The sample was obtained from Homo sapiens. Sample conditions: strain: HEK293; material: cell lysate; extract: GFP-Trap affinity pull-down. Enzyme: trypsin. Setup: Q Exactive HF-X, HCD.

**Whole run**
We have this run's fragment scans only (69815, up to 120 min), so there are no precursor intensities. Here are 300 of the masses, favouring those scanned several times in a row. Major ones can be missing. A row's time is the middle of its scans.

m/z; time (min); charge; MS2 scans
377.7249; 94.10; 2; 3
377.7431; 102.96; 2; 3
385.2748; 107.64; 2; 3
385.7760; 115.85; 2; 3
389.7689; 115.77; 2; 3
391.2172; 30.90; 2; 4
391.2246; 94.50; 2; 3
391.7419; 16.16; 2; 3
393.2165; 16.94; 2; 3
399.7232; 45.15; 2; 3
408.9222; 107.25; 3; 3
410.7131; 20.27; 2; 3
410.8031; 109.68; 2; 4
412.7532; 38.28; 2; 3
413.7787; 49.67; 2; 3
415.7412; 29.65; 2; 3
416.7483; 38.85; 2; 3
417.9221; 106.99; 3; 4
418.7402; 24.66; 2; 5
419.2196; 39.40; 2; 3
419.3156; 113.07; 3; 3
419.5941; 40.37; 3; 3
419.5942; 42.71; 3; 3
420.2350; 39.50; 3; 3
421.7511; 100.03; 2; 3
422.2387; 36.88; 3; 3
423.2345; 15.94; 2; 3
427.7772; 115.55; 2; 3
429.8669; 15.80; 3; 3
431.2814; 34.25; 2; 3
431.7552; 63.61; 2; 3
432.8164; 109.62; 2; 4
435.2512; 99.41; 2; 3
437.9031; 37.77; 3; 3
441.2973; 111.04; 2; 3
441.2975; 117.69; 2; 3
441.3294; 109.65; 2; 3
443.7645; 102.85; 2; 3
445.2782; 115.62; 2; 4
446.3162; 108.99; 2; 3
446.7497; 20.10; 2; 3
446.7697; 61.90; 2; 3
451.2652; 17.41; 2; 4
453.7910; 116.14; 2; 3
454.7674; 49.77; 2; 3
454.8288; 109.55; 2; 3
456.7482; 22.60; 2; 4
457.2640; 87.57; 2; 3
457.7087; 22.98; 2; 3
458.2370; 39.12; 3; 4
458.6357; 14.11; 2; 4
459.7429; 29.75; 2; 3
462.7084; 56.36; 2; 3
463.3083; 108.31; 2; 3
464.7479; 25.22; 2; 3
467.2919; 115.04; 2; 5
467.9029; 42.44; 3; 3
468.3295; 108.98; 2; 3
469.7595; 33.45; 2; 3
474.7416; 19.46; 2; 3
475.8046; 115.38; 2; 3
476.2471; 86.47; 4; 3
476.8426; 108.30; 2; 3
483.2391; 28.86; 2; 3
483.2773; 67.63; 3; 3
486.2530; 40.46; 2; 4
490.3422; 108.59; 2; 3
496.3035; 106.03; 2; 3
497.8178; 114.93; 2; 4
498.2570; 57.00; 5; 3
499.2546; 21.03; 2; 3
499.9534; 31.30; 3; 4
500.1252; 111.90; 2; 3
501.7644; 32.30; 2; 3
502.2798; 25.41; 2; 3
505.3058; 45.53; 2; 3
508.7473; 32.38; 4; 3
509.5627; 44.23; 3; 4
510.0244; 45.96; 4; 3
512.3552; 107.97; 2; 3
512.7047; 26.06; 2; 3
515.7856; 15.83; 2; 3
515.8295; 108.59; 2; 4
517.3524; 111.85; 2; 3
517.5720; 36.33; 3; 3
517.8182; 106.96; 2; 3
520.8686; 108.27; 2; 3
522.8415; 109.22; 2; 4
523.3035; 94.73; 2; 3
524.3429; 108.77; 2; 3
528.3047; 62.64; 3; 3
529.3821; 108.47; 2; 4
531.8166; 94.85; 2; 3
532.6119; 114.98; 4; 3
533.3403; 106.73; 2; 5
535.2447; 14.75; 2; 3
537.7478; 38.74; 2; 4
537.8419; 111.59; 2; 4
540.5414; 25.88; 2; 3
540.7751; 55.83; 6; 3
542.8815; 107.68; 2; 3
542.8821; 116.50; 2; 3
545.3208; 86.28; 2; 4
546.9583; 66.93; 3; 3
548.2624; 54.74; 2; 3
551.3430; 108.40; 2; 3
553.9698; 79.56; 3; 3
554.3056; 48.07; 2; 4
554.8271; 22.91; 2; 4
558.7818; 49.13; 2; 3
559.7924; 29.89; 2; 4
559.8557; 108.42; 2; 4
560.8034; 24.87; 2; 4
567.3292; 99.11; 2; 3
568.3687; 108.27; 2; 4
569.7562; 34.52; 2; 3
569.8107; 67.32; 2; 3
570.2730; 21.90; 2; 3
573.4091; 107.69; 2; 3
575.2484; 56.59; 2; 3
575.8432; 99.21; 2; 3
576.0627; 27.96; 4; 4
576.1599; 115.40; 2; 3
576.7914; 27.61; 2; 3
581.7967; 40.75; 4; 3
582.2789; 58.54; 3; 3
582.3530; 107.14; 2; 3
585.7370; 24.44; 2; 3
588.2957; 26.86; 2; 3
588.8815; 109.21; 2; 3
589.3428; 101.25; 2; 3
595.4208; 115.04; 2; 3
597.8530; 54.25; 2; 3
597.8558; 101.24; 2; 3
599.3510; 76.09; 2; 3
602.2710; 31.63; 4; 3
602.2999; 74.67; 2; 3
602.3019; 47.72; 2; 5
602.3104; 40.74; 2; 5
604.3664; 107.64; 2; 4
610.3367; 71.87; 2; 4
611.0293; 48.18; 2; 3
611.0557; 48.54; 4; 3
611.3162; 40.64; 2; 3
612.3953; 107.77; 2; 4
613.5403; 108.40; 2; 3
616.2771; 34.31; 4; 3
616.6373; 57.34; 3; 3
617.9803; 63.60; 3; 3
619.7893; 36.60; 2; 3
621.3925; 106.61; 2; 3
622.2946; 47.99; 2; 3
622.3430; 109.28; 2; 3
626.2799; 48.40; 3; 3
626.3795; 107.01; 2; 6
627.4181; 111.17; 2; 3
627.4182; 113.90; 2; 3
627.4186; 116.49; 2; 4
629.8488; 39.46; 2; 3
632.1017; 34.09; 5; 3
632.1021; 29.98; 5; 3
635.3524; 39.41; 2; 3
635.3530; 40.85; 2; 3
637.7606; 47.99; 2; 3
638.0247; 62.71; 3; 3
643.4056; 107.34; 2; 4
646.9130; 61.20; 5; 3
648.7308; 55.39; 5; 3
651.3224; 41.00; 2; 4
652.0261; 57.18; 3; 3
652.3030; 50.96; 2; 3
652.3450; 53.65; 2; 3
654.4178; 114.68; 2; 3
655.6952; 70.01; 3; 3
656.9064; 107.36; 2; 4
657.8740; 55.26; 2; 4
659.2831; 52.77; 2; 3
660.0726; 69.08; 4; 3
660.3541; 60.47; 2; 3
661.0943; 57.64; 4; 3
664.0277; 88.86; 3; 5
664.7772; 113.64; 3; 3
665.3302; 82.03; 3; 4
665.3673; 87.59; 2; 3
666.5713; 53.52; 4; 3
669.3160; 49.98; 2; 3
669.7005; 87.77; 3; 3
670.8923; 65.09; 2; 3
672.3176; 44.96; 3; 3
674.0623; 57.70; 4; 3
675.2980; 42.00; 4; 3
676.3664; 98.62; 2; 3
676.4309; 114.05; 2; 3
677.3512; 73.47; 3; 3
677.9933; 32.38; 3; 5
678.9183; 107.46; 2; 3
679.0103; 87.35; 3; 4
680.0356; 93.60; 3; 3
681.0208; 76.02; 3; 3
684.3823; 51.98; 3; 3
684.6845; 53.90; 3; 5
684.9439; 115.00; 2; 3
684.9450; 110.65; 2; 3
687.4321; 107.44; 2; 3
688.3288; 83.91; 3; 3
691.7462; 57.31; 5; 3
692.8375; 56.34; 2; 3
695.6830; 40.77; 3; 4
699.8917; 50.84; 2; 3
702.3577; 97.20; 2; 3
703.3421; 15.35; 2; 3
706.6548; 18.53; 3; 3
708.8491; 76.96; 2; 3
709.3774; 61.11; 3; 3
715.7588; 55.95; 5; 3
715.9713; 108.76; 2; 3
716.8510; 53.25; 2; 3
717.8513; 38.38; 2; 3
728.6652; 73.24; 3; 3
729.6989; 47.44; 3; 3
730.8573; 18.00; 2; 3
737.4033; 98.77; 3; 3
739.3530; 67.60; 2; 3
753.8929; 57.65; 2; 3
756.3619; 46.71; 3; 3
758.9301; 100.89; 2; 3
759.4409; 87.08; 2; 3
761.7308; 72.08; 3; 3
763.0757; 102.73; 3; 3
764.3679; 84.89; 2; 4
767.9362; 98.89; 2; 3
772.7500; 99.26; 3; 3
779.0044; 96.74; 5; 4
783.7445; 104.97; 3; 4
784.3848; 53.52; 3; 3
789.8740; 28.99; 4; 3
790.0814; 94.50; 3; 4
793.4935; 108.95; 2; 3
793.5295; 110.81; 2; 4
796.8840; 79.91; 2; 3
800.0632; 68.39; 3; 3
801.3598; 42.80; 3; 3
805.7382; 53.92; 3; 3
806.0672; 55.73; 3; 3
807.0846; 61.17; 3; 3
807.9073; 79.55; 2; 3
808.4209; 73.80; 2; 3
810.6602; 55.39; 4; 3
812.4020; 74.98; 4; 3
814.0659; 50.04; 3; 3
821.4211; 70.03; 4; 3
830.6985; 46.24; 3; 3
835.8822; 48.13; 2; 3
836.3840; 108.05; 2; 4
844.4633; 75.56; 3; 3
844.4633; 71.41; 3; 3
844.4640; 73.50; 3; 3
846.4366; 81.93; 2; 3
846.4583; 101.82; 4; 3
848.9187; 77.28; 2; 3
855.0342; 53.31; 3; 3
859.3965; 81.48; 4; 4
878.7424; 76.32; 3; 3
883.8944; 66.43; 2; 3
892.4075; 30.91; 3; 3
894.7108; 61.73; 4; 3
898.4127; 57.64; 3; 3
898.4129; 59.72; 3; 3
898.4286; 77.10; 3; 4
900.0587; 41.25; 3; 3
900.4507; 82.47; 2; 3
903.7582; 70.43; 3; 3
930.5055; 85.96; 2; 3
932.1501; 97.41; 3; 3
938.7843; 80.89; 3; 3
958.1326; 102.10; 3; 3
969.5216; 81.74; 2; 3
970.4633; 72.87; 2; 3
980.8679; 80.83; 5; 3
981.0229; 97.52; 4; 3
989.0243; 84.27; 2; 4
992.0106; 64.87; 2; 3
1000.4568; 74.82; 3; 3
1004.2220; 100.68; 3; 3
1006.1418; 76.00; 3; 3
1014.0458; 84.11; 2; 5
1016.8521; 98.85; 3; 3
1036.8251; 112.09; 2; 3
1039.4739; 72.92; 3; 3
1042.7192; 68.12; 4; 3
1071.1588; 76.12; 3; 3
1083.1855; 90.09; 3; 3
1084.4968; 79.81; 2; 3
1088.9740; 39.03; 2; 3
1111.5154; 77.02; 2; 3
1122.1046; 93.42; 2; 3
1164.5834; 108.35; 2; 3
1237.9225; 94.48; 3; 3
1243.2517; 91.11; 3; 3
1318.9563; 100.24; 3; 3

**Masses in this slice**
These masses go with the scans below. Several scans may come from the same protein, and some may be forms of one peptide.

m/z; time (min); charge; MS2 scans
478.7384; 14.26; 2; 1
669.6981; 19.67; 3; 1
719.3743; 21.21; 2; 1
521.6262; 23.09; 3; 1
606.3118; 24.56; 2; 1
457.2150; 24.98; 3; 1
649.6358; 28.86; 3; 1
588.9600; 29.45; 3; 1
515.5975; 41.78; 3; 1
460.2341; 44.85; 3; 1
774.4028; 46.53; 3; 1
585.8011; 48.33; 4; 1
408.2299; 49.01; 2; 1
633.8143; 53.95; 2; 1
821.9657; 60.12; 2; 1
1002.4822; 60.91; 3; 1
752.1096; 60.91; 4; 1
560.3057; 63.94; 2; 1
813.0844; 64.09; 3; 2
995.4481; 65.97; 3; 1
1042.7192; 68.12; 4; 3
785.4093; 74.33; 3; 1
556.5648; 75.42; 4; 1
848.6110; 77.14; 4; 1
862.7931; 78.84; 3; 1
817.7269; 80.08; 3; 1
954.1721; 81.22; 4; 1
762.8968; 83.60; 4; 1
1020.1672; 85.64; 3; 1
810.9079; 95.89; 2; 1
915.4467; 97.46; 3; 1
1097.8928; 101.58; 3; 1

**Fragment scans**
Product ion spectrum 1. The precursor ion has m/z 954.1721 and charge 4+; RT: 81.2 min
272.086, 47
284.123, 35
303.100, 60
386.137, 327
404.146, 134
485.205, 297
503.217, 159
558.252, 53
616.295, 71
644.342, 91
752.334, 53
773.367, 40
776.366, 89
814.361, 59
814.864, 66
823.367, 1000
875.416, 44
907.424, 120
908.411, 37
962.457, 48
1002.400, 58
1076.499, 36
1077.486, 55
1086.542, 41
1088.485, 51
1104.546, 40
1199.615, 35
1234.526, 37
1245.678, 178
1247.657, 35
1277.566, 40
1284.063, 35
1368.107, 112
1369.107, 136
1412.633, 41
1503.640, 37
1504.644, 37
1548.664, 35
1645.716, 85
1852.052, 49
Fragment annotation:
* 776.366 = y6
* 875.416 = y7
* 962.457 = y8
* 1076.499 = y9
* 1277.566 = y11
* 752.334 = y13++
* 1234.526 = y21++
* 823.367 = y21+++
* 1284.063 = y22++
* 1368.107 = y24++
* 303.100 = b2
* 404.146 = b3
* 503.217 = b4
* 616.295 = b5
* 1503.640 = y27-H2O++
* 386.137 = b3-H2O
* 485.205 = b4-H2O
Possible identities:
1. [Acetyl]-METVISSDSSPAVENEHPQETPESNNSVYTSFMK, probability 0.90

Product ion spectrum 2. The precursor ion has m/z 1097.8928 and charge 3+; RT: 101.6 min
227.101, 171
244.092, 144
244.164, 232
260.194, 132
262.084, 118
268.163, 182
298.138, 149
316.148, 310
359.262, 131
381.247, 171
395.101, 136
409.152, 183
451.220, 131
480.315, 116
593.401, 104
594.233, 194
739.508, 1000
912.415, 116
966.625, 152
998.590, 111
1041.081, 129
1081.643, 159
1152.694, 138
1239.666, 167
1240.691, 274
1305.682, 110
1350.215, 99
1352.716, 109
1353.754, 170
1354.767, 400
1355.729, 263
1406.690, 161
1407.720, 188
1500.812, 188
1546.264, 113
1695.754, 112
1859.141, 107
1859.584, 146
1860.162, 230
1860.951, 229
Fragment annotation:
* 260.194 = y2
* 359.262 = y3
* 739.508 = y7
* 966.625 = y9
* 1081.643 = y10
* 1152.694 = y11
* 1354.767 = y13
* 1041.081 = y19++
* 1305.682 = y24++
* 316.148 = b3
* 594.233 = b5
* 1695.754 = b15
* 912.415 = b16++
* 298.138 = b3-H2O
* 244.092 = int(DQ)
* 268.163 = int(IPG)
* 381.247 = int(IPGL)
* 480.315 = int(PGLLV)
Possible identities:
1. LSDYDSSEEAIRTLDQISDADNIPGLLVLK isolated at M+1, probability 0.90

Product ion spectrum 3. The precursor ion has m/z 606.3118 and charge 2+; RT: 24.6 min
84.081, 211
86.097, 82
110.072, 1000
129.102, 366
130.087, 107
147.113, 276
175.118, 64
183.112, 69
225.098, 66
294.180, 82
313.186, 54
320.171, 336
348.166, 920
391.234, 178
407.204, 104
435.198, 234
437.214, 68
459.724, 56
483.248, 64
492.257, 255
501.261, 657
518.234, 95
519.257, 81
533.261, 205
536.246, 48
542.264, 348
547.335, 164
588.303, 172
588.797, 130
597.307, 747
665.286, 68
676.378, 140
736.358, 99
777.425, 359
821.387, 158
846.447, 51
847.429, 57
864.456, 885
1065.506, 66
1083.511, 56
Fragment annotation:
* 147.113 = y1
* 294.180 = y2
* 391.234 = y3
* 547.335 = y4
* 676.378 = y5
* 777.425 = y6
* 864.456 = y7
* 501.261 = y8++
* 348.166 = b3
* 435.198 = b4
* 536.246 = b5
* 665.286 = b6
* 821.387 = b7
* 459.724 = b8++
* 1065.506 = b9
* 533.261 = b9++
* 129.102 = y1-H2O
* 130.087 = y1-NH3
* 846.447 = y7-H2O
* 847.429 = y7-NH3
* 492.257 = y8-H2O++
* 518.234 = b5-H2O
* 183.112 = a2
* 320.171 = a3
* 407.204 = a4
* 597.307 = precursor-H2O++
* 225.098 = int(HS)
* 84.081 = imm. K-NH3
* 110.072 = imm. H
Possible identities:
1. [Gln->pyro-Glu]-QVHSTERPFK, probability 0.99

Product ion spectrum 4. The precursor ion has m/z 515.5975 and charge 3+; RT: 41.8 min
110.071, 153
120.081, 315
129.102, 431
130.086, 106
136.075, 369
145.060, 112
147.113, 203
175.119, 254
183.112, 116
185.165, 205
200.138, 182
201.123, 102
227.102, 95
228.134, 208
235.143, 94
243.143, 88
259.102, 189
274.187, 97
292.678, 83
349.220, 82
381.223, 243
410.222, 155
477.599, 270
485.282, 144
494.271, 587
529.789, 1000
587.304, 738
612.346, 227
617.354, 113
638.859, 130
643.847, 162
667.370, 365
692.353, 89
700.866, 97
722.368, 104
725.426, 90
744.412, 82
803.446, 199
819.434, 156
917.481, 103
Fragment annotation:
* 175.119 = y1
* 381.223 = y6++
* 494.271 = y8++
* 529.789 = y9++
* 587.304 = y10++
* 643.847 = y11++
* 700.866 = y12++
* 145.060 = b2
* 259.102 = b3
* 744.412 = y6-NH3
* 692.353 = y12-NH3++
* 200.138 = int(NL-CO)
* 227.102 = int(PE)
* 228.134 = int(NL)
* 136.075 = imm. Y
Possible identities:
1. GSNLDAPEPYRIGR, probability 0.99

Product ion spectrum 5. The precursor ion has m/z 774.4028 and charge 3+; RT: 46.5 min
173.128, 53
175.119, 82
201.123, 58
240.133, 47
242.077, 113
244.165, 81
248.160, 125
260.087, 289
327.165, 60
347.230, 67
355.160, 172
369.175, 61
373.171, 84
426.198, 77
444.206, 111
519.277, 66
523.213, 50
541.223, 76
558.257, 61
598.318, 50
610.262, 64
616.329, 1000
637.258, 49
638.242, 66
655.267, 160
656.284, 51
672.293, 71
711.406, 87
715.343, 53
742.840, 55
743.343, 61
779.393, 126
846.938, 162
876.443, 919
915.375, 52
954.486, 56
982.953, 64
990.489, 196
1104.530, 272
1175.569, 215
Fragment annotation:
* 244.165 = y2
* 711.406 = y6
* 846.938 = y14++
* 954.486 = y16++
Possible identities:
1. AAASLSQPEEEQKLQPELQPK, probability 0.60
Looks chimeric with: DGSLANNPYPGDVTK, charge 2, m/z 774.37; its peaks: y2 248.160, b3 260.087, y3 347.230, b4 373.171, b5 444.206, y5 519.277, y6 616.329, b7 672.293, y7 779.393, y8 876.443, y9 990.489, y10 1104.530, y11 1175.569

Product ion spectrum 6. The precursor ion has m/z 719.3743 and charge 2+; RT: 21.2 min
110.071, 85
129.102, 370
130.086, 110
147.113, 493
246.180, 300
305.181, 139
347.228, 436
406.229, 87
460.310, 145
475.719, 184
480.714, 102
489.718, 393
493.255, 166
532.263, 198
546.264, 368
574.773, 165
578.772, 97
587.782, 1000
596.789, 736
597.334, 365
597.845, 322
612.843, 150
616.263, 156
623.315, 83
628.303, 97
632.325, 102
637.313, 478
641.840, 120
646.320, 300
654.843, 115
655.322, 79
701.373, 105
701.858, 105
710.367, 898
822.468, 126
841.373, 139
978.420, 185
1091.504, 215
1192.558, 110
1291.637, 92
Fragment annotation:
* 147.113 = y1
* 246.180 = y2
* 347.228 = y3
* 460.310 = y4
* 822.468 = y8
* 597.334 = y11++
* 654.843 = y12++
* 616.263 = b5
* 841.373 = b8
* 978.420 = b9
* 489.718 = b9++
* 1091.504 = b10
* 546.264 = b10++
* 1192.558 = b11
* 596.789 = b11++
* 1291.637 = b12
* 646.320 = b12++
* 129.102 = y1-H2O
* 130.086 = y1-NH3
* 480.714 = b9-H2O++
* 587.782 = b11-H2O++
* 637.313 = b12-H2O++
* 710.367 = precursor-H2O++
* 110.071 = imm. H
Possible identities:
1. EDSQRPGAHLTVK, probability 0.99

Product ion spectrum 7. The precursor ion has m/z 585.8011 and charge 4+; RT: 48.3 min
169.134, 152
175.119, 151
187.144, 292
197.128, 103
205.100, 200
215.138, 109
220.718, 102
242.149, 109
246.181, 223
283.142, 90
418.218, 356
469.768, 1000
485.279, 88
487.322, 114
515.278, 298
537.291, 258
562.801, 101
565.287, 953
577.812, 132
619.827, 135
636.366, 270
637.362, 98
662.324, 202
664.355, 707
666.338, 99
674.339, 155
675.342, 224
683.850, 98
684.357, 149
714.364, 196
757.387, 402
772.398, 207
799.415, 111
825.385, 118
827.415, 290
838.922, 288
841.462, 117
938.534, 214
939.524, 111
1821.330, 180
Fragment annotation:
* 246.181 = y2
* 487.322 = y5
* 562.801 = y11++
* 619.827 = y12++
* 683.850 = y13++
* 757.387 = y14++
* 838.922 = y15++
* 418.218 = b4
* 565.287 = b5
* 283.142 = b5++
* 664.355 = b6
* 827.415 = b7
* 485.279 = y10-H2O++
* 675.342 = y13-NH3++
* 537.291 = a5
* 242.149 = int(AAV)
* 684.357 = y13++ isotope
Possible identities:
1. RGFGFVYFQNHDAADKAAVVK, probability 0.90

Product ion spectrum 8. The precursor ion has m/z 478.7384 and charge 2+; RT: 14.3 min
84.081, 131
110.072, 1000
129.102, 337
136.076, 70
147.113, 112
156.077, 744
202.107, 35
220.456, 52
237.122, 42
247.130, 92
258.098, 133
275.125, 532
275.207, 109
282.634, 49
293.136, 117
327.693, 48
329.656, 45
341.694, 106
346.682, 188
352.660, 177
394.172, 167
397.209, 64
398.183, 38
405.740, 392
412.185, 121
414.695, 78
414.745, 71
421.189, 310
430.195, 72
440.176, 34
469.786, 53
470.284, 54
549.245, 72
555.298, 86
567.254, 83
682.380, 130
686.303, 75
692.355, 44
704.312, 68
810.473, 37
Fragment annotation:
* 147.113 = y1
* 555.298 = y4
* 692.355 = y5
* 346.682 = y5++
* 397.209 = y6++
* 129.102 = y1-H2O
* 237.122 = a2
* 84.081 = imm. K-NH3
* 110.072 = imm. H
* 136.076 = imm. Y
Possible identities:
1. YTHHDRK, probability 0.95

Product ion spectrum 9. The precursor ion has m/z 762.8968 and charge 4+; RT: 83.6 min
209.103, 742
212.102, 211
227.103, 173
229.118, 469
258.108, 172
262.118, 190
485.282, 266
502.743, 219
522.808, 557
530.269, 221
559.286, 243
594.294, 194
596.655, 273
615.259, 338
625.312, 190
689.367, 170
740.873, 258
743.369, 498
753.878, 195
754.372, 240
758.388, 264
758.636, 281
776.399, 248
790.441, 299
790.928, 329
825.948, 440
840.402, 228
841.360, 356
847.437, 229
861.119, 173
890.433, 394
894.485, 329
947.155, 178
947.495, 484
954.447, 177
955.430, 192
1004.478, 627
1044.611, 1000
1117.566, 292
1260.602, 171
Fragment annotation:
* 790.441 = y14++
* 825.948 = y15++
* 894.485 = y16++
* 596.655 = y16+++
* 947.155 = y25+++
* 209.103 = b2
* 1260.602 = b11
* 847.437 = y7-NH3
* 754.372 = b14-H2O++
* 758.388 = precursor-NH3++++
* 758.636 = precursor-NH3++++ isotope
* 947.495 = y25+++ isotope
Possible identities:
1. AHTSAHQWDLLHAGLDAFLVVGDVYRR isolated at M+1, probability 0.60

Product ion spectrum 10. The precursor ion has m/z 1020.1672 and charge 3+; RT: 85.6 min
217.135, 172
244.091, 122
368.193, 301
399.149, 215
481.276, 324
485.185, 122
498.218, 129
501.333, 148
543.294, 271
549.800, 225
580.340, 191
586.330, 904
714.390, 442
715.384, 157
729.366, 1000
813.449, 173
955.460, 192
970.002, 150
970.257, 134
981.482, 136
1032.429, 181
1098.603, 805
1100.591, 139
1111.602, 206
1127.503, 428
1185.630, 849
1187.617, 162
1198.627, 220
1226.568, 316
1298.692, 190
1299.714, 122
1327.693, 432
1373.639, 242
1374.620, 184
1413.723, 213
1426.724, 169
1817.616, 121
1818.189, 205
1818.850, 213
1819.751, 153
Fragment annotation:
* 501.333 = y4
* 1098.603 = y9
* 549.800 = y9++
* 1185.630 = y10
* 1298.692 = y11
* 1413.723 = y12
* 543.294 = b5
* 729.366 = b6
* 955.460 = b8
* 1127.503 = b10
* 1226.568 = b11
* 1373.639 = b12
* 244.091 = int(QD)
* 399.149 = int(PEGD)
* 485.185 = int(PEEE)
* 498.218 = int(PEGDV)
Possible identities:
1. SAREVWPEGDVFGSQDISPEEEIQLLK, probability 0.90

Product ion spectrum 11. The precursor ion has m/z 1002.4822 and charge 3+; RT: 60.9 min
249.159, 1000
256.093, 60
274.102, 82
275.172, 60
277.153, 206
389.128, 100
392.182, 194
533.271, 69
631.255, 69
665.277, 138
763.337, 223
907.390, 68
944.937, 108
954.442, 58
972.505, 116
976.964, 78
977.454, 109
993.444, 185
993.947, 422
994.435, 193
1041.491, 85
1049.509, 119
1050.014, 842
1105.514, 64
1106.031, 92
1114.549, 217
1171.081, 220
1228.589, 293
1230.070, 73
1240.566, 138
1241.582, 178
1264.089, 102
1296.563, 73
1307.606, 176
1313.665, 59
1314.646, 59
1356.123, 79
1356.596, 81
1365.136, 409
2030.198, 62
Fragment annotation:
* 533.271 = y4
* 1314.646 = y10
* 944.937 = y15++
* 1050.014 = y17++
* 1114.549 = y18++
* 1171.081 = y19++
* 1228.589 = y20++
* 1264.089 = y21++
* 1307.606 = y22++
* 1365.136 = y23++
* 277.153 = b2
* 392.182 = b3
* 665.277 = b6
* 907.390 = b8
* 1041.491 = y17-NH3++
* 1105.514 = y18-H2O++
* 1106.031 = y18-NH3++
* 1356.123 = y23-H2O++
* 249.159 = a2
* 256.093 = int(DSA-H2O)
* 274.102 = int(DSA)
* 389.128 = int(DSAD)
Possible identities:
1. YIDSADLEPITSQEEPVRYHEAWQ[Deamidated]K, probability 0.50
2. YIDSADLEPITSQ[Deamidated]EEPVRYHEAWQK, probability 0.20

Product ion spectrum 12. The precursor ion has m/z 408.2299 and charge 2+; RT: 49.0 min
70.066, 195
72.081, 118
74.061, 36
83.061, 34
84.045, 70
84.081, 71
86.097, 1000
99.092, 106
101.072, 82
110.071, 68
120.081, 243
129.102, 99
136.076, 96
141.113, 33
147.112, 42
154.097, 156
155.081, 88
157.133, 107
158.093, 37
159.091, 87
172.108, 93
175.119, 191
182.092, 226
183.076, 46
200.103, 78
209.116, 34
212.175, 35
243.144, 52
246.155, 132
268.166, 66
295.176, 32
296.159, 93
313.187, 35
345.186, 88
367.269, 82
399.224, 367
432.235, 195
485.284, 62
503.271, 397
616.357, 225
Fragment annotation:
* 175.119 = y1
* 246.155 = y2
* 432.235 = y3
* 503.271 = y4
* 616.357 = y5
* 200.103 = b2
* 313.187 = b3
* 158.093 = y1-NH3
* 182.092 = b2-H2O
* 183.076 = b2-NH3
* 295.176 = b3-H2O
* 296.159 = b3-NH3
* 101.072 = a1
* 172.108 = a2
* 399.224 = precursor-H2O++
* 84.045 = imm. Q-NH3
* 86.097 = imm. L/I
* 159.091 = imm. W
Possible identities:
1. QAIAWAR, probability 0.99

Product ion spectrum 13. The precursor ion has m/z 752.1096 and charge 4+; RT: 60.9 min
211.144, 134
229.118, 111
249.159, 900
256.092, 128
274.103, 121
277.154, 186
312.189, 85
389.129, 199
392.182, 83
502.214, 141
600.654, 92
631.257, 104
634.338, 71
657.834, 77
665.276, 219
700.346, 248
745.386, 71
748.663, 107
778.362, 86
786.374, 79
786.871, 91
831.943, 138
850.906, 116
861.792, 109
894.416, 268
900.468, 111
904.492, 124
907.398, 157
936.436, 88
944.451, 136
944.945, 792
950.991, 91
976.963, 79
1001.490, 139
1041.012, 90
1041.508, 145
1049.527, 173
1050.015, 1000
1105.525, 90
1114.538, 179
Fragment annotation:
* 657.834 = y10++
* 786.871 = y12++
* 850.906 = y13++
* 894.416 = y14++
* 944.945 = y15++
* 1001.490 = y16++
* 1050.015 = y17++
* 700.346 = y17+++
* 1114.538 = y18++
* 277.154 = b2
* 392.182 = b3
* 665.276 = b6
* 778.362 = b7
* 907.398 = b8
* 936.436 = y15-NH3++
* 1041.012 = y17-H2O++
* 1041.508 = y17-NH3++
* 1105.525 = y18-H2O++
* 249.159 = a2
* 211.144 = int(PI)
* 229.118 = int(ID)
* 256.092 = int(DSA-H2O)
* 274.103 = int(DSA)
* 389.129 = int(DSAD)
Possible identities:
1. YIDSADLEPITSQEEPVRYHEAWQ[Deamidated]K, probability 0.75

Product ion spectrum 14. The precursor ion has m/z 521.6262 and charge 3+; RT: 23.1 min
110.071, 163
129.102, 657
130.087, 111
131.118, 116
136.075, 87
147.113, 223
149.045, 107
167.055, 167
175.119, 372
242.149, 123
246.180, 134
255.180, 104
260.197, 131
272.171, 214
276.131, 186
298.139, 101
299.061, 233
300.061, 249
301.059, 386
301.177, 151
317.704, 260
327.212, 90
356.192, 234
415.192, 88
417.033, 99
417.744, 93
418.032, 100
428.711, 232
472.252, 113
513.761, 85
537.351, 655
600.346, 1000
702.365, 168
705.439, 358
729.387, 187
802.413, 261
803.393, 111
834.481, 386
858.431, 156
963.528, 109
Fragment annotation:
* 147.113 = y1
* 600.346 = y5
* 729.387 = y6
* 858.431 = y7
* 513.761 = y9++
* 327.212 = b3
* 537.351 = b5
* 317.704 = b6++
* 705.439 = b7
* 834.481 = b8
* 417.744 = b8++
* 963.528 = b9
* 129.102 = y1-H2O
* 130.087 = y1-NH3
* 356.192 = y6-H2O++
* 298.139 = int(PAE)
Possible identities:
1. VARPLPAEEPERAK, probability 0.99

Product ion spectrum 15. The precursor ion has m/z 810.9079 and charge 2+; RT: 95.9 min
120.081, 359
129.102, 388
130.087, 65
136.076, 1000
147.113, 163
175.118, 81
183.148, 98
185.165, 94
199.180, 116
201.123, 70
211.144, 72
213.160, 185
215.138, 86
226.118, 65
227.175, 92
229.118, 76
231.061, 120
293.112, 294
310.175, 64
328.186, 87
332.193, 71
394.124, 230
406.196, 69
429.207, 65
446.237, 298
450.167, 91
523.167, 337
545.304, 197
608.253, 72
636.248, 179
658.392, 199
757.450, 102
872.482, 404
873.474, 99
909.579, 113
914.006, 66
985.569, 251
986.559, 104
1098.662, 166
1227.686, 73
Fragment annotation:
* 147.113 = y1
* 332.193 = y3
* 446.237 = y4
* 545.304 = y5
* 658.392 = y6
* 757.450 = y7
* 872.482 = y8
* 985.569 = y9
* 1098.662 = y10
* 1227.686 = y11
* 231.061 = b2
* 394.124 = b3
* 523.167 = b4
* 636.248 = b5
* 129.102 = y1-H2O
* 130.087 = y1-NH3
* 201.123 = y2-NH3
* 429.207 = y4-NH3
* 608.253 = a5
* 185.165 = int(VL-CO)
* 199.180 = int(LI-CO)
* 213.160 = int(VL)
* 227.175 = int(LI)
* 229.118 = int(ID)
* 293.112 = int(YE)
* 328.186 = int(IDV)
* 406.196 = int(YEL)
* 136.076 = imm. Y
Possible identities:
1. DDYELIDVLVNNAK, probability 0.99

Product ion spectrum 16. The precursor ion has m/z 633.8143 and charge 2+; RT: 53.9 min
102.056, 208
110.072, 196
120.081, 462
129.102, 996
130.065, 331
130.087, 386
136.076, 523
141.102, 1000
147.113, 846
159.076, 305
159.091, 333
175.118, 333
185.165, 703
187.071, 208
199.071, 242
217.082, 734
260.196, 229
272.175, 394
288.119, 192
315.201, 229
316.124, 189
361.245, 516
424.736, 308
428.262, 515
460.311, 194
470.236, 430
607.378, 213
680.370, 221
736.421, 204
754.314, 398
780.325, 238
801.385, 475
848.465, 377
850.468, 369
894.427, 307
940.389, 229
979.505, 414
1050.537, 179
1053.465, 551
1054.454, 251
Fragment annotation:
* 147.113 = y1
* 260.196 = y2
* 979.505 = y8
* 159.076 = b2
* 288.119 = b3
* 129.102 = y1-H2O
* 130.087 = y1-NH3
* 102.056 = imm. E
* 120.081 = imm. F
Possible identities:
1. TGETNDFELLK, probability 0.75

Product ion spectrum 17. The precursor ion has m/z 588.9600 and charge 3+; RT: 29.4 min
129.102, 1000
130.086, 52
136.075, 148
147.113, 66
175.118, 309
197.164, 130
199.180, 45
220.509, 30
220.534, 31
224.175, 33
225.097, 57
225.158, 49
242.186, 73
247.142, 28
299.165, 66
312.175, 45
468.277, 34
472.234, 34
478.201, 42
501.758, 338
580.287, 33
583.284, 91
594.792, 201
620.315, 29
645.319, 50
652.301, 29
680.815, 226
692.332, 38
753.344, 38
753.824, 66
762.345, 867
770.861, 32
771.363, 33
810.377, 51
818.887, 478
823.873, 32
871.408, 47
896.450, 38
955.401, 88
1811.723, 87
Fragment annotation:
* 175.118 = y1
* 312.175 = y2
* 468.277 = y3
* 299.165 = y4++
* 501.758 = y7++
* 594.792 = y9++
* 652.301 = y10++
* 680.815 = y11++
* 762.345 = y12++
* 818.887 = y13++
* 242.186 = b2
* 580.287 = y4-NH3
* 753.344 = y12-H2O++
* 753.824 = y12-NH3++
* 810.377 = y13-NH3++
* 224.175 = b2-H2O
* 225.158 = b2-NH3
* 583.284 = precursor-NH3+++
* 136.075 = imm. Y
Possible identities:
1. KLYGDADYLEERHR, probability 0.99

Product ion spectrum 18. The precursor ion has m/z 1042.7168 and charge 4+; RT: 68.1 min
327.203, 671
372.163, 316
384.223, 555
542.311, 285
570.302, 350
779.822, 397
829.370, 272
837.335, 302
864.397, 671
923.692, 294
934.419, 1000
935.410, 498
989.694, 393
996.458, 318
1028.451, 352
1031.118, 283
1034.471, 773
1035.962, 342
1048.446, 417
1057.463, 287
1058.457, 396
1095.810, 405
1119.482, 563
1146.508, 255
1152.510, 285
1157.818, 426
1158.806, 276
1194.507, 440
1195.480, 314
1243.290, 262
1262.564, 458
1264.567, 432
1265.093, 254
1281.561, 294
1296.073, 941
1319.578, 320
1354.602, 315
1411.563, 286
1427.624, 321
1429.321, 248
Fragment annotation:
* 934.419 = y9
* 1048.446 = y10
* 779.822 = y14++
* 837.335 = y15++
* 1034.471 = y19++
* 1146.508 = y21++
* 1296.073 = y24++
* 864.397 = y24+++
* 1028.451 = y28+++
* 1057.463 = y29+++
* 327.203 = b3
* 384.223 = b4
* 570.302 = b5
* 1427.624 = b26++
* 372.163 = int(GWQ)
Possible identities:
1. NVLGWQDANSTEFDPTTSHPVVVDM[Oxidation]PEHNPGQMGGTMR, probability 0.85

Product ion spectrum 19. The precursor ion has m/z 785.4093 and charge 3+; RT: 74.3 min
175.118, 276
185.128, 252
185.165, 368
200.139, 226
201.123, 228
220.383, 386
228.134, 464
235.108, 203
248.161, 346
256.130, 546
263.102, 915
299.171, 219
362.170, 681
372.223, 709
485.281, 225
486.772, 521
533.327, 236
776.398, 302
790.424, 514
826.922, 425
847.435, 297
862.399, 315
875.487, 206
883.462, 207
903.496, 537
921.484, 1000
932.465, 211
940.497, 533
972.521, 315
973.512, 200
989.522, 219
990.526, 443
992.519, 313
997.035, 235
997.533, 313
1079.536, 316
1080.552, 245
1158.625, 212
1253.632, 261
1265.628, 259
Fragment annotation:
* 248.161 = y2
* 533.327 = y5
* 875.487 = y8
* 989.522 = y9
* 1253.632 = y11
* 826.922 = y15++
* 883.462 = y16++
* 940.497 = y17++
* 997.035 = y18++
* 263.102 = b2
* 362.170 = b3
* 973.512 = b9
* 372.223 = y7-H2O++
* 235.108 = a2
* 299.171 = int(NLA)
* 997.533 = y18++ isotope
Possible identities:
1. FDVINLAAEKTYNNLDVSVTK, probability 0.99

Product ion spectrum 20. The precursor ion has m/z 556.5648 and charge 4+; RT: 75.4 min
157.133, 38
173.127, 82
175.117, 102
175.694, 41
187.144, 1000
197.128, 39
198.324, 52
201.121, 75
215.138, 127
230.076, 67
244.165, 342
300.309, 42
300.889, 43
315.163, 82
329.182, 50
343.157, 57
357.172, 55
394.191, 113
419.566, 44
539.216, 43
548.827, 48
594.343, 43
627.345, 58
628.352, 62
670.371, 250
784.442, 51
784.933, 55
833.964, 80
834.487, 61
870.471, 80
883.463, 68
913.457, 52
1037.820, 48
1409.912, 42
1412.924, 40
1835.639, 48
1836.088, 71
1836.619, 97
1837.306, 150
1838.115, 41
Fragment annotation:
* 244.165 = y2
* 870.471 = y7
* 548.827 = y9++
* 784.442 = y13++
* 670.371 = y18+++
* 215.138 = b2
* 329.182 = b4
* 197.128 = b2-H2O
* 187.144 = a2
* 230.076 = int(GGD)
* 343.157 = int(IGGD)
Possible identities:
1. TIGGDLVEKVDLIDKFVHPK, probability 0.90

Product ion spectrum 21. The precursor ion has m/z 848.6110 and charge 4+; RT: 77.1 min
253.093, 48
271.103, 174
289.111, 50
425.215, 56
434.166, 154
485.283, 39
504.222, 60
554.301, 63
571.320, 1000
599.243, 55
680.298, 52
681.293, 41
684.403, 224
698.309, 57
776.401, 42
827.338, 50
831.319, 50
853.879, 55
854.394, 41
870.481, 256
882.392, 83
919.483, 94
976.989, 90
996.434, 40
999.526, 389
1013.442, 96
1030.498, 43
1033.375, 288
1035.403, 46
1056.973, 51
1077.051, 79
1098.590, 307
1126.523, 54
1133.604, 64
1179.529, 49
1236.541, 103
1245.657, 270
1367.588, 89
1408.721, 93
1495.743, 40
Fragment annotation:
* 504.222 = b4
* 831.319 = b7
* 1033.375 = b9
Possible identities:
1. MRSEPDDSDPFSFDGPEIMGCTGCQIDWKK, probability 0.60
Looks chimeric with: NSSYFVEWIPNNVK, charge 2, m/z 848.92; its peaks: y5 571.320, b5 599.243, y6 684.403, y7 870.481, y8 999.526, b8 1013.442, y9 1098.590, b9 1126.523, y10 1245.657, y11 1408.721

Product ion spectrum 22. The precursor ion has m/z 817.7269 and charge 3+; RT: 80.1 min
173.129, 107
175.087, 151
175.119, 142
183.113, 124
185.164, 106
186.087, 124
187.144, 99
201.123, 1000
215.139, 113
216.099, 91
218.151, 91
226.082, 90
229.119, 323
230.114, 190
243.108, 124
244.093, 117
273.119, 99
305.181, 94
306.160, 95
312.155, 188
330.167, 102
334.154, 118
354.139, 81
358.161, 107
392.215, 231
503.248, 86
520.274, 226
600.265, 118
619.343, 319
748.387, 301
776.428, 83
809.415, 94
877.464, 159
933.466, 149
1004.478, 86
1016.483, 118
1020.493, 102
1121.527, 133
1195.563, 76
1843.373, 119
Fragment annotation:
* 877.464 = y7
* 1121.527 = y9
* 1004.478 = y18++
* 201.123 = b2
* 330.167 = b3
* 183.113 = b2-H2O
* 312.155 = b3-H2O
* 173.129 = a2
* 273.119 = int(GSQ)
Possible identities:
1. ISELGSQLSDEAVEDGLFHEFK isolated at M+1, probability 0.60

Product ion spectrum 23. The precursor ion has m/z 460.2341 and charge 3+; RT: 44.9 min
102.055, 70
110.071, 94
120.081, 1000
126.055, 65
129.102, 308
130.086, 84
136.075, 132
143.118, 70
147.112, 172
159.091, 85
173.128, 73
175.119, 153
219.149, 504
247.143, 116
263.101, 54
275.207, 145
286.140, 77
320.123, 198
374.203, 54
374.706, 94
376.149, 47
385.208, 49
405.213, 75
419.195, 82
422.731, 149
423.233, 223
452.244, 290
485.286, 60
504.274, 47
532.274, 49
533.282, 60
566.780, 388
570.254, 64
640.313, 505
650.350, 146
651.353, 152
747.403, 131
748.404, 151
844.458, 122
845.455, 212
Fragment annotation:
* 175.119 = y1
* 452.244 = y7++
* 566.780 = y9++
* 640.313 = y10++
* 247.143 = b2
* 219.149 = a2
* 120.081 = imm. F
Possible identities:
1. VFNDCRDIIQR, probability 0.90
Looks chimeric with: VFDGIPPPYDKK, charge 3, m/z 459.25; its peaks: y1 147.112, y2 275.207, b4 419.195, b5 532.274, y5 650.350, y6 747.403, y7 844.458

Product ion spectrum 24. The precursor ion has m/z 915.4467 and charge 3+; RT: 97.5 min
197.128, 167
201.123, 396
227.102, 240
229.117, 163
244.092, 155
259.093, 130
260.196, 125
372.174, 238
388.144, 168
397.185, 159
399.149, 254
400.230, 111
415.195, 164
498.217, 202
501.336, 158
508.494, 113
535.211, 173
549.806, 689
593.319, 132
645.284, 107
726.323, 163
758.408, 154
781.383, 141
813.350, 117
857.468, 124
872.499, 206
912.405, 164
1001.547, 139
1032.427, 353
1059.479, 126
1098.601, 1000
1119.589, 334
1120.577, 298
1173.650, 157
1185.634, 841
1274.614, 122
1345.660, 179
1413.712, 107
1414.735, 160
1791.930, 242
Compared with scan 10, the neutral mass is about 314.16 Da lighter. Shared peaks include that scan's y4, y9, y9++ and y10. Shifted by that mass: that scan's b6 to 415.195 (b3 here), b11 to 912.405 (b8 here), b12 to 1059.479 (b9 here).
Fragment annotation:
* 260.196 = y2
* 501.336 = y4
* 872.499 = y7
* 1001.547 = y8
* 1098.601 = y9
* 549.806 = y9++
* 1185.634 = y10
* 593.319 = y10++
* 229.117 = b2
* 415.195 = b3
* 912.405 = b8
* 1059.479 = b9
* 397.185 = b3-H2O
* 201.123 = a2
* 227.102 = int(PE)
* 244.092 = int(QD)
* 259.093 = int(EE)
* 372.174 = int(EEI)
* 388.144 = int(GSQD)
* 399.149 = int(PEGD)
* 498.217 = int(PEGDV)
* 645.284 = int(PEGDVF)
* 726.323 = int(PEEEIQ)
Possible identities:
1. EVWPEGDVFGSQDISPEEEIQLLK, probability 0.90

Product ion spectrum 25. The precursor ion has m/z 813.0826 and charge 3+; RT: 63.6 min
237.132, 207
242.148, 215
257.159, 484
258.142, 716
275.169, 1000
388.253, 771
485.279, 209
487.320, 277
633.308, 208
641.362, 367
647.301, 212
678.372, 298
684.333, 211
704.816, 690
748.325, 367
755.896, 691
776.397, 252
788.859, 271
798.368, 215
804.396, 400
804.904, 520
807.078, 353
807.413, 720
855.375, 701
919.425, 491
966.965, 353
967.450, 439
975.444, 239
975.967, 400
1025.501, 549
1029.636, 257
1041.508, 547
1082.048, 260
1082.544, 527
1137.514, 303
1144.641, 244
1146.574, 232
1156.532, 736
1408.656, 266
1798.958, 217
Fragment annotation:
* 275.169 = y2
* 388.253 = y3
* 487.320 = y4
* 1029.636 = y9
* 1144.641 = y10
* 641.362 = y11++
* 678.372 = b6
* 1041.508 = b9
* 1156.532 = b10
* 647.301 = b11++
* 704.816 = b12++
* 748.325 = b13++
* 855.375 = b15++
* 919.425 = b16++
* 975.967 = b17++
* 1025.501 = b18++
* 1082.048 = b19++
* 257.159 = y2-H2O
* 258.142 = y2-NH3
* 788.859 = b14-H2O++
* 966.965 = b17-H2O++
* 967.450 = b17-NH3++
* 807.078 = precursor-H2O+++
* 807.413 = precursor-NH3+++
* 242.148 = int(IQ)
* 1082.544 = b19++ isotope
Possible identities:
1. RGFAFVTFDDHDSVDKIVIQK, probability 0.90

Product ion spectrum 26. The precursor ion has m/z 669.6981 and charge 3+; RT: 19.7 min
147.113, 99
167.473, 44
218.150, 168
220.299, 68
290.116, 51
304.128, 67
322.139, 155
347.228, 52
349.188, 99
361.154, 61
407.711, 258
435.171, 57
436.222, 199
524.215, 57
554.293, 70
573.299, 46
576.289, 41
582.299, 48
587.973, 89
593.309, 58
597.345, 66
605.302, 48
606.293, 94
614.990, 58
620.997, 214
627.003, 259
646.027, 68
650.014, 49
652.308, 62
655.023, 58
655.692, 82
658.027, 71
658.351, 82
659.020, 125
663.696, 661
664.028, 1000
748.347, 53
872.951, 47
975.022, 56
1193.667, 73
Relative to scan 6, this peptide measures about 569.34 Da heavier. Recurring here: scan 6's y1, y3 and y11++.
Fragment annotation:
* 147.113 = y1
* 347.228 = y3
* 1193.667 = y11
* 597.345 = y11++
* 407.711 = b7++
* 593.309 = b10++
* 872.951 = b16-NH3++
* 663.696 = precursor-H2O+++
* 664.028 = precursor-NH3+++
Possible identities:
1. RAVSREDSQRPGAHLTVK, probability 0.60

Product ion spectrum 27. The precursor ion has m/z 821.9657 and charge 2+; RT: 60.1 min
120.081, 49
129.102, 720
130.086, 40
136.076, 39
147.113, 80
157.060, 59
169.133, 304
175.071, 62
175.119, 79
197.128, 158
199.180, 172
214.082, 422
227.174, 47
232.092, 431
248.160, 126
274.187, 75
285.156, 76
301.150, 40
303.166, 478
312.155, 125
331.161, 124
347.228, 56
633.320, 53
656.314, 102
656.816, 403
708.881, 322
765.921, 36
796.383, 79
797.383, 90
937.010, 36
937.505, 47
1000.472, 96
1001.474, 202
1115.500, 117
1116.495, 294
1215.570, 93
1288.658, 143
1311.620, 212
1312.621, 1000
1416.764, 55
Fragment annotation:
* 147.113 = y1
* 248.160 = y2
* 347.228 = y3
* 1288.658 = y12
* 1416.764 = y13
* 708.881 = y13++
* 227.174 = b2
* 129.102 = y1-H2O
* 130.086 = y1-NH3
* 199.180 = a2
Possible identities:
1. LIKGDGEVLEEIVTK, probability 0.90
Looks chimeric with: SSGVPVDGFYTEEVR, charge 2, m/z 821.39; its peaks: b2 175.071, y1 175.119, b3 232.092, y2 274.187, b4 331.161, y5 633.320, y6 796.383, y8 1000.472, y9 1115.500, y11 1311.620

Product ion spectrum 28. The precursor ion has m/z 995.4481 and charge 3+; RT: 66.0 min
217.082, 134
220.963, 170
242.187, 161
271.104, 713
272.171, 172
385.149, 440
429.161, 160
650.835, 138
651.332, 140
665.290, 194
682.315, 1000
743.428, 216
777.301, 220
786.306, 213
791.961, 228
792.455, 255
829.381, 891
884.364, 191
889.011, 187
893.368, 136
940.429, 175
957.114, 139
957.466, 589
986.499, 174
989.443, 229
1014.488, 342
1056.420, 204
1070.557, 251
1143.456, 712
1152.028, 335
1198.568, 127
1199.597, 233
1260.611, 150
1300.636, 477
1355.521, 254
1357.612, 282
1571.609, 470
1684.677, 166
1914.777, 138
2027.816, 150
Fragment annotation:
* 271.104 = y2
* 385.149 = y3
* 682.315 = y6
* 829.381 = y7
* 957.466 = y8
* 1070.557 = y9
* 1199.597 = y10
* 1300.636 = y11
* 650.835 = y11++
* 217.082 = b2
* 1056.420 = b10
* 1143.456 = b11
* 1355.521 = b13
* 1571.609 = b15
* 786.306 = b15++
* 1684.677 = b16
* 893.368 = b17++
* 1914.777 = b18
* 1152.028 = b21++
* 1357.612 = b25++
* 665.290 = y6-NH3
* 777.301 = b15-H2O++
* 884.364 = b17-H2O++
* 989.443 = precursor-H2O+++
* 242.187 = int(LK)
* 429.161 = int(PDSE)
* 651.332 = y11++ isotope
Possible identities:
1. DTYSDRSGSSSPDSEITELKFPSINHD, probability 0.99

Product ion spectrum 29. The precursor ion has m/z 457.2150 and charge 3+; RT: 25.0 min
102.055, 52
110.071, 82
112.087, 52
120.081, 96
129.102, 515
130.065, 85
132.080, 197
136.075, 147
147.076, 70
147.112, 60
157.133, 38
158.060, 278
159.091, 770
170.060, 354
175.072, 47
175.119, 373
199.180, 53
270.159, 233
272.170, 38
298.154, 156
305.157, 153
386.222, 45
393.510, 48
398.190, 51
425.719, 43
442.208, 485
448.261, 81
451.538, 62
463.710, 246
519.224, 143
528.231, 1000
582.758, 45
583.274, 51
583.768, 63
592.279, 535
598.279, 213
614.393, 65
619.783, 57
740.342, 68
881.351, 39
Fragment annotation:
* 175.119 = y1
* 305.157 = y4++
* 398.190 = y6++
* 463.710 = y7++
* 528.231 = y8++
* 592.279 = y9++
* 519.224 = y8-H2O++
* 583.274 = y9-H2O++
* 583.768 = y9-NH3++
* 298.154 = b2-NH3
* 451.538 = precursor-NH3+++
* 102.055 = imm. E
* 112.087 = imm. R-NH3
* 136.075 = imm. Y
* 159.091 = imm. W
Possible identities:
1. WKEMADRYDR, probability 0.99

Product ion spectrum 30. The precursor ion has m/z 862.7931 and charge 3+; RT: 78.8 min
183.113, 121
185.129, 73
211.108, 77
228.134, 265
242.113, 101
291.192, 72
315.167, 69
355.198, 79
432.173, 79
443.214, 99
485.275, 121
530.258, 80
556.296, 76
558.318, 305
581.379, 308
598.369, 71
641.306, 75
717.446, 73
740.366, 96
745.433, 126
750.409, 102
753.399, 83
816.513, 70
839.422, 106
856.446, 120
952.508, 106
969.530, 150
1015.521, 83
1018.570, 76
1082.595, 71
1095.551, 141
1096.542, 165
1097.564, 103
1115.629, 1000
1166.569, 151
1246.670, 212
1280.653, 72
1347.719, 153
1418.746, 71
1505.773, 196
Fragment annotation:
* 581.379 = y5
* 291.192 = y5++
* 1097.564 = y10
* 185.129 = b2
* 443.214 = b4
* 556.296 = b5
* 839.422 = b16-H2O++
Possible identities:
1. IAEELPKEPQGIIACCNPVPPLVR, probability 0.60

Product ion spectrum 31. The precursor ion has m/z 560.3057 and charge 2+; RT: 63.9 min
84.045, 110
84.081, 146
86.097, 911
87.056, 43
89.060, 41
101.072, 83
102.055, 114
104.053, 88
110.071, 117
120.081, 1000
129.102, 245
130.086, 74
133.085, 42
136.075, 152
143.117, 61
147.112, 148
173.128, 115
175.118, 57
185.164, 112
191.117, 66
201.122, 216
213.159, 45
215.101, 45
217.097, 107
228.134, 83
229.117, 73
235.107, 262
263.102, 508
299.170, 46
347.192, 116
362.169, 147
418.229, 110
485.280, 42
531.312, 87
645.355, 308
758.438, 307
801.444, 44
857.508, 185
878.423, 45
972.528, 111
Fragment annotation:
* 147.112 = y1
* 347.192 = y3
* 418.229 = y4
* 531.312 = y5
* 645.355 = y6
* 758.438 = y7
* 857.508 = y8
* 972.528 = y9
* 263.102 = b2
* 362.169 = b3
* 129.102 = y1-H2O
* 130.086 = y1-NH3
* 235.107 = a2
* 185.164 = int(VI-CO)
* 213.159 = int(VI)
* 215.101 = int(DV)
* 228.134 = int(IN)
* 299.170 = int(NLA)
* 84.045 = imm. E-H2O
* 84.081 = imm. K-NH3
* 86.097 = imm. L/I
* 87.056 = imm. N
* 102.055 = imm. E
* 120.081 = imm. F
Possible identities:
1. FDVINLAAEK, probability 0.99

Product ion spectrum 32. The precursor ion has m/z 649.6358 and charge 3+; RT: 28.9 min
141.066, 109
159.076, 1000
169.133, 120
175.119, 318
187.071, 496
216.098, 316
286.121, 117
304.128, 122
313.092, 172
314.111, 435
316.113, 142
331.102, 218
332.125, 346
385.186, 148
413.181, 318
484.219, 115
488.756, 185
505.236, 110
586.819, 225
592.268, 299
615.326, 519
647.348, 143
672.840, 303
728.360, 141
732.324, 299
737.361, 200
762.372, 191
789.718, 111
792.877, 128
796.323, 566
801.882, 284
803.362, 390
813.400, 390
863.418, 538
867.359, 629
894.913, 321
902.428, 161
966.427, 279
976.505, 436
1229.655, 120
Fragment annotation:
* 175.119 = y1
* 647.348 = y5
* 762.372 = y6
* 863.418 = y7
* 976.505 = y8
* 488.756 = y8++
* 586.819 = y10++
* 1229.655 = y11
* 615.326 = y11++
* 672.840 = y12++
* 737.361 = y13++
* 801.882 = y14++
* 894.913 = y16++
* 159.076 = b2
* 216.098 = b3
* 728.360 = y13-H2O++
* 792.877 = y14-H2O++
* 141.066 = b2-H2O
* 187.071 = int(GE)
* 316.113 = int(GEE)
Possible identities:
1. SAGEEEDGPVLTDEQKSR, probability 0.99

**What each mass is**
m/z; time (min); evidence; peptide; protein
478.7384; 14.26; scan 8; YTHHDRK; DNMT1
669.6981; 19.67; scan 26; RAVSREDSQRPGAHLTVK (uncertain); HNRNPA1 (or a close relative), if the peptide is right
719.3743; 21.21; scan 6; EDSQRPGAHLTVK; HNRNPA1 (or a close relative)
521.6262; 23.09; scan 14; VARPLPAEEPERAK; DNMT1
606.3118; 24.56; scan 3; [Gln->pyro-Glu]-QVHSTERPFK; MAZ
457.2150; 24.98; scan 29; WKEMADRYDR; CTPS1
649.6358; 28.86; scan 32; SAGEEEDGPVLTDEQKSR; ARL6IP4
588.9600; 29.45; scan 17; KLYGDADYLEERHR; CTPS1
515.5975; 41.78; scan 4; GSNLDAPEPYRIGR; DNMT1
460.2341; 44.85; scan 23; VFNDCRDIIQR; GNAS (or a close relative)
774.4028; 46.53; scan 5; AAASLSQPEEEQKLQPELQPK (uncertain); TIMELESS, if the peptide is right
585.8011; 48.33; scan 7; RGFGFVYFQNHDAADKAAVVK; HNRNPA0
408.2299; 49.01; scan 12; QAIAWAR; CTPS1
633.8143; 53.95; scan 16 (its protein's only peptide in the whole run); TGETNDFELLK (uncertain); RRN3P2, if the peptide is right (rests on one peptide)
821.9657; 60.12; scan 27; LIKGDGEVLEEIVTK; ARL6IP4
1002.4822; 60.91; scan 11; YIDSADLEPITSQEEPVRYHEAWQ[Deamidated]K (uncertain); CTPS1, if the peptide is right
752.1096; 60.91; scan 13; YIDSADLEPITSQEEPVRYHEAWQ[Deamidated]K (uncertain); CTPS1, if the peptide is right
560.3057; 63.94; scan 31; FDVINLAAEK; PRKAG1 (or a close relative)
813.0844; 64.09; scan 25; RGFAFVTFDDHDSVDKIVIQK; HNRNPA1 (or a close relative)
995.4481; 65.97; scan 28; DTYSDRSGSSSPDSEITELKFPSINHD; CTPS1
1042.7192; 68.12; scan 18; NVLGWQDANSTEFDPTTSHPVVVDM[Oxidation]PEHNPGQMGGTMR; CTPS1
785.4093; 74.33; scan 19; FDVINLAAEKTYNNLDVSVTK; PRKAG1
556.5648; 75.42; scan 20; TIGGDLVEKVDLIDKFVHPK; FARS2
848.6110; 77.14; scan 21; MRSEPDDSDPFSFDGPEIMGCTGCQIDWKK (uncertain); NAP1L1, if the peptide is right
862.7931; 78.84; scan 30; IAEELPKEPQGIIACCNPVPPLVR (uncertain); EXOSC10, if the peptide is right
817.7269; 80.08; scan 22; ISELGSQLSDEAVEDGLFHEFK isolated at M+1 (uncertain); RBM15, if the peptide is right
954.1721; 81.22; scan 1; [Acetyl]-METVISSDSSPAVENEHPQETPESNNSVYTSFMK; PRKAG1
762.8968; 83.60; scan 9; AHTSAHQWDLLHAGLDAFLVVGDVYRR isolated at M+1 (uncertain); FARS2, if the peptide is right
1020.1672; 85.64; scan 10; SAREVWPEGDVFGSQDISPEEEIQLLK; TIMELESS
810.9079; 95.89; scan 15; DDYELIDVLVNNAK; SKIC3
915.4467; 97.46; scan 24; EVWPEGDVFGSQDISPEEEIQLLK; TIMELESS
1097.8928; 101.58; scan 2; LSDYDSSEEAIRTLDQISDADNIPGLLVLK isolated at M+1; SKIC3

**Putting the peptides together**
- Scans 1, 19 and 31: 3 peptides of 5'-AMP-activated protein kinase subunit gamma-1 (PRKAG1, P54619). These scans cover residues 1-34 and 244-264 of its 331 residues. 1 of the peptides could also come from a close relative.
- Scans 2 and 15: 2 peptides of Superkiller complex protein 3 (SKIC3, Q6PGP7). These scans cover residues 363-392 and 1534-1547 of its 1564 residues.
- Scans 4, 8 and 14: 3 peptides of DNA (cytosine-5)-methyltransferase 1 (DNMT1, P26358). These scans cover residues 213-226, 982-995 and 1457-1463 of its 1616 residues.
- Scans 6 and 25: 2 peptides of Heterogeneous nuclear ribonucleoprotein A1 (HNRNPA1, P09651). These scans cover residues 93-105 and 146-166 of its 372 residues. Each could also come from a close relative. Scan 26 may belong here too.
- Scans 10 and 24: 2 peptides of Protein timeless homolog (TIMELESS, Q9UNS1). These scans cover residues 621-647 of its 1208 residues. Scan 5 may belong here too.
- Scans 12, 17, 18, 28 and 29: 5 peptides of CTP synthase 1 (CTPS1, P17812). These scans cover residues 285-294, 383-389, 412-449, 466-479 and 565-591 of its 591 residues. Scans 11 and 13 may belong here too.
- Scans 27 and 32: 2 peptides of ADP-ribosylation factor-like protein 6-interacting protein 4 (ARL6IP4, Q66PJ3). These scans cover residues 148-165 and 197-211 of its 237 residues.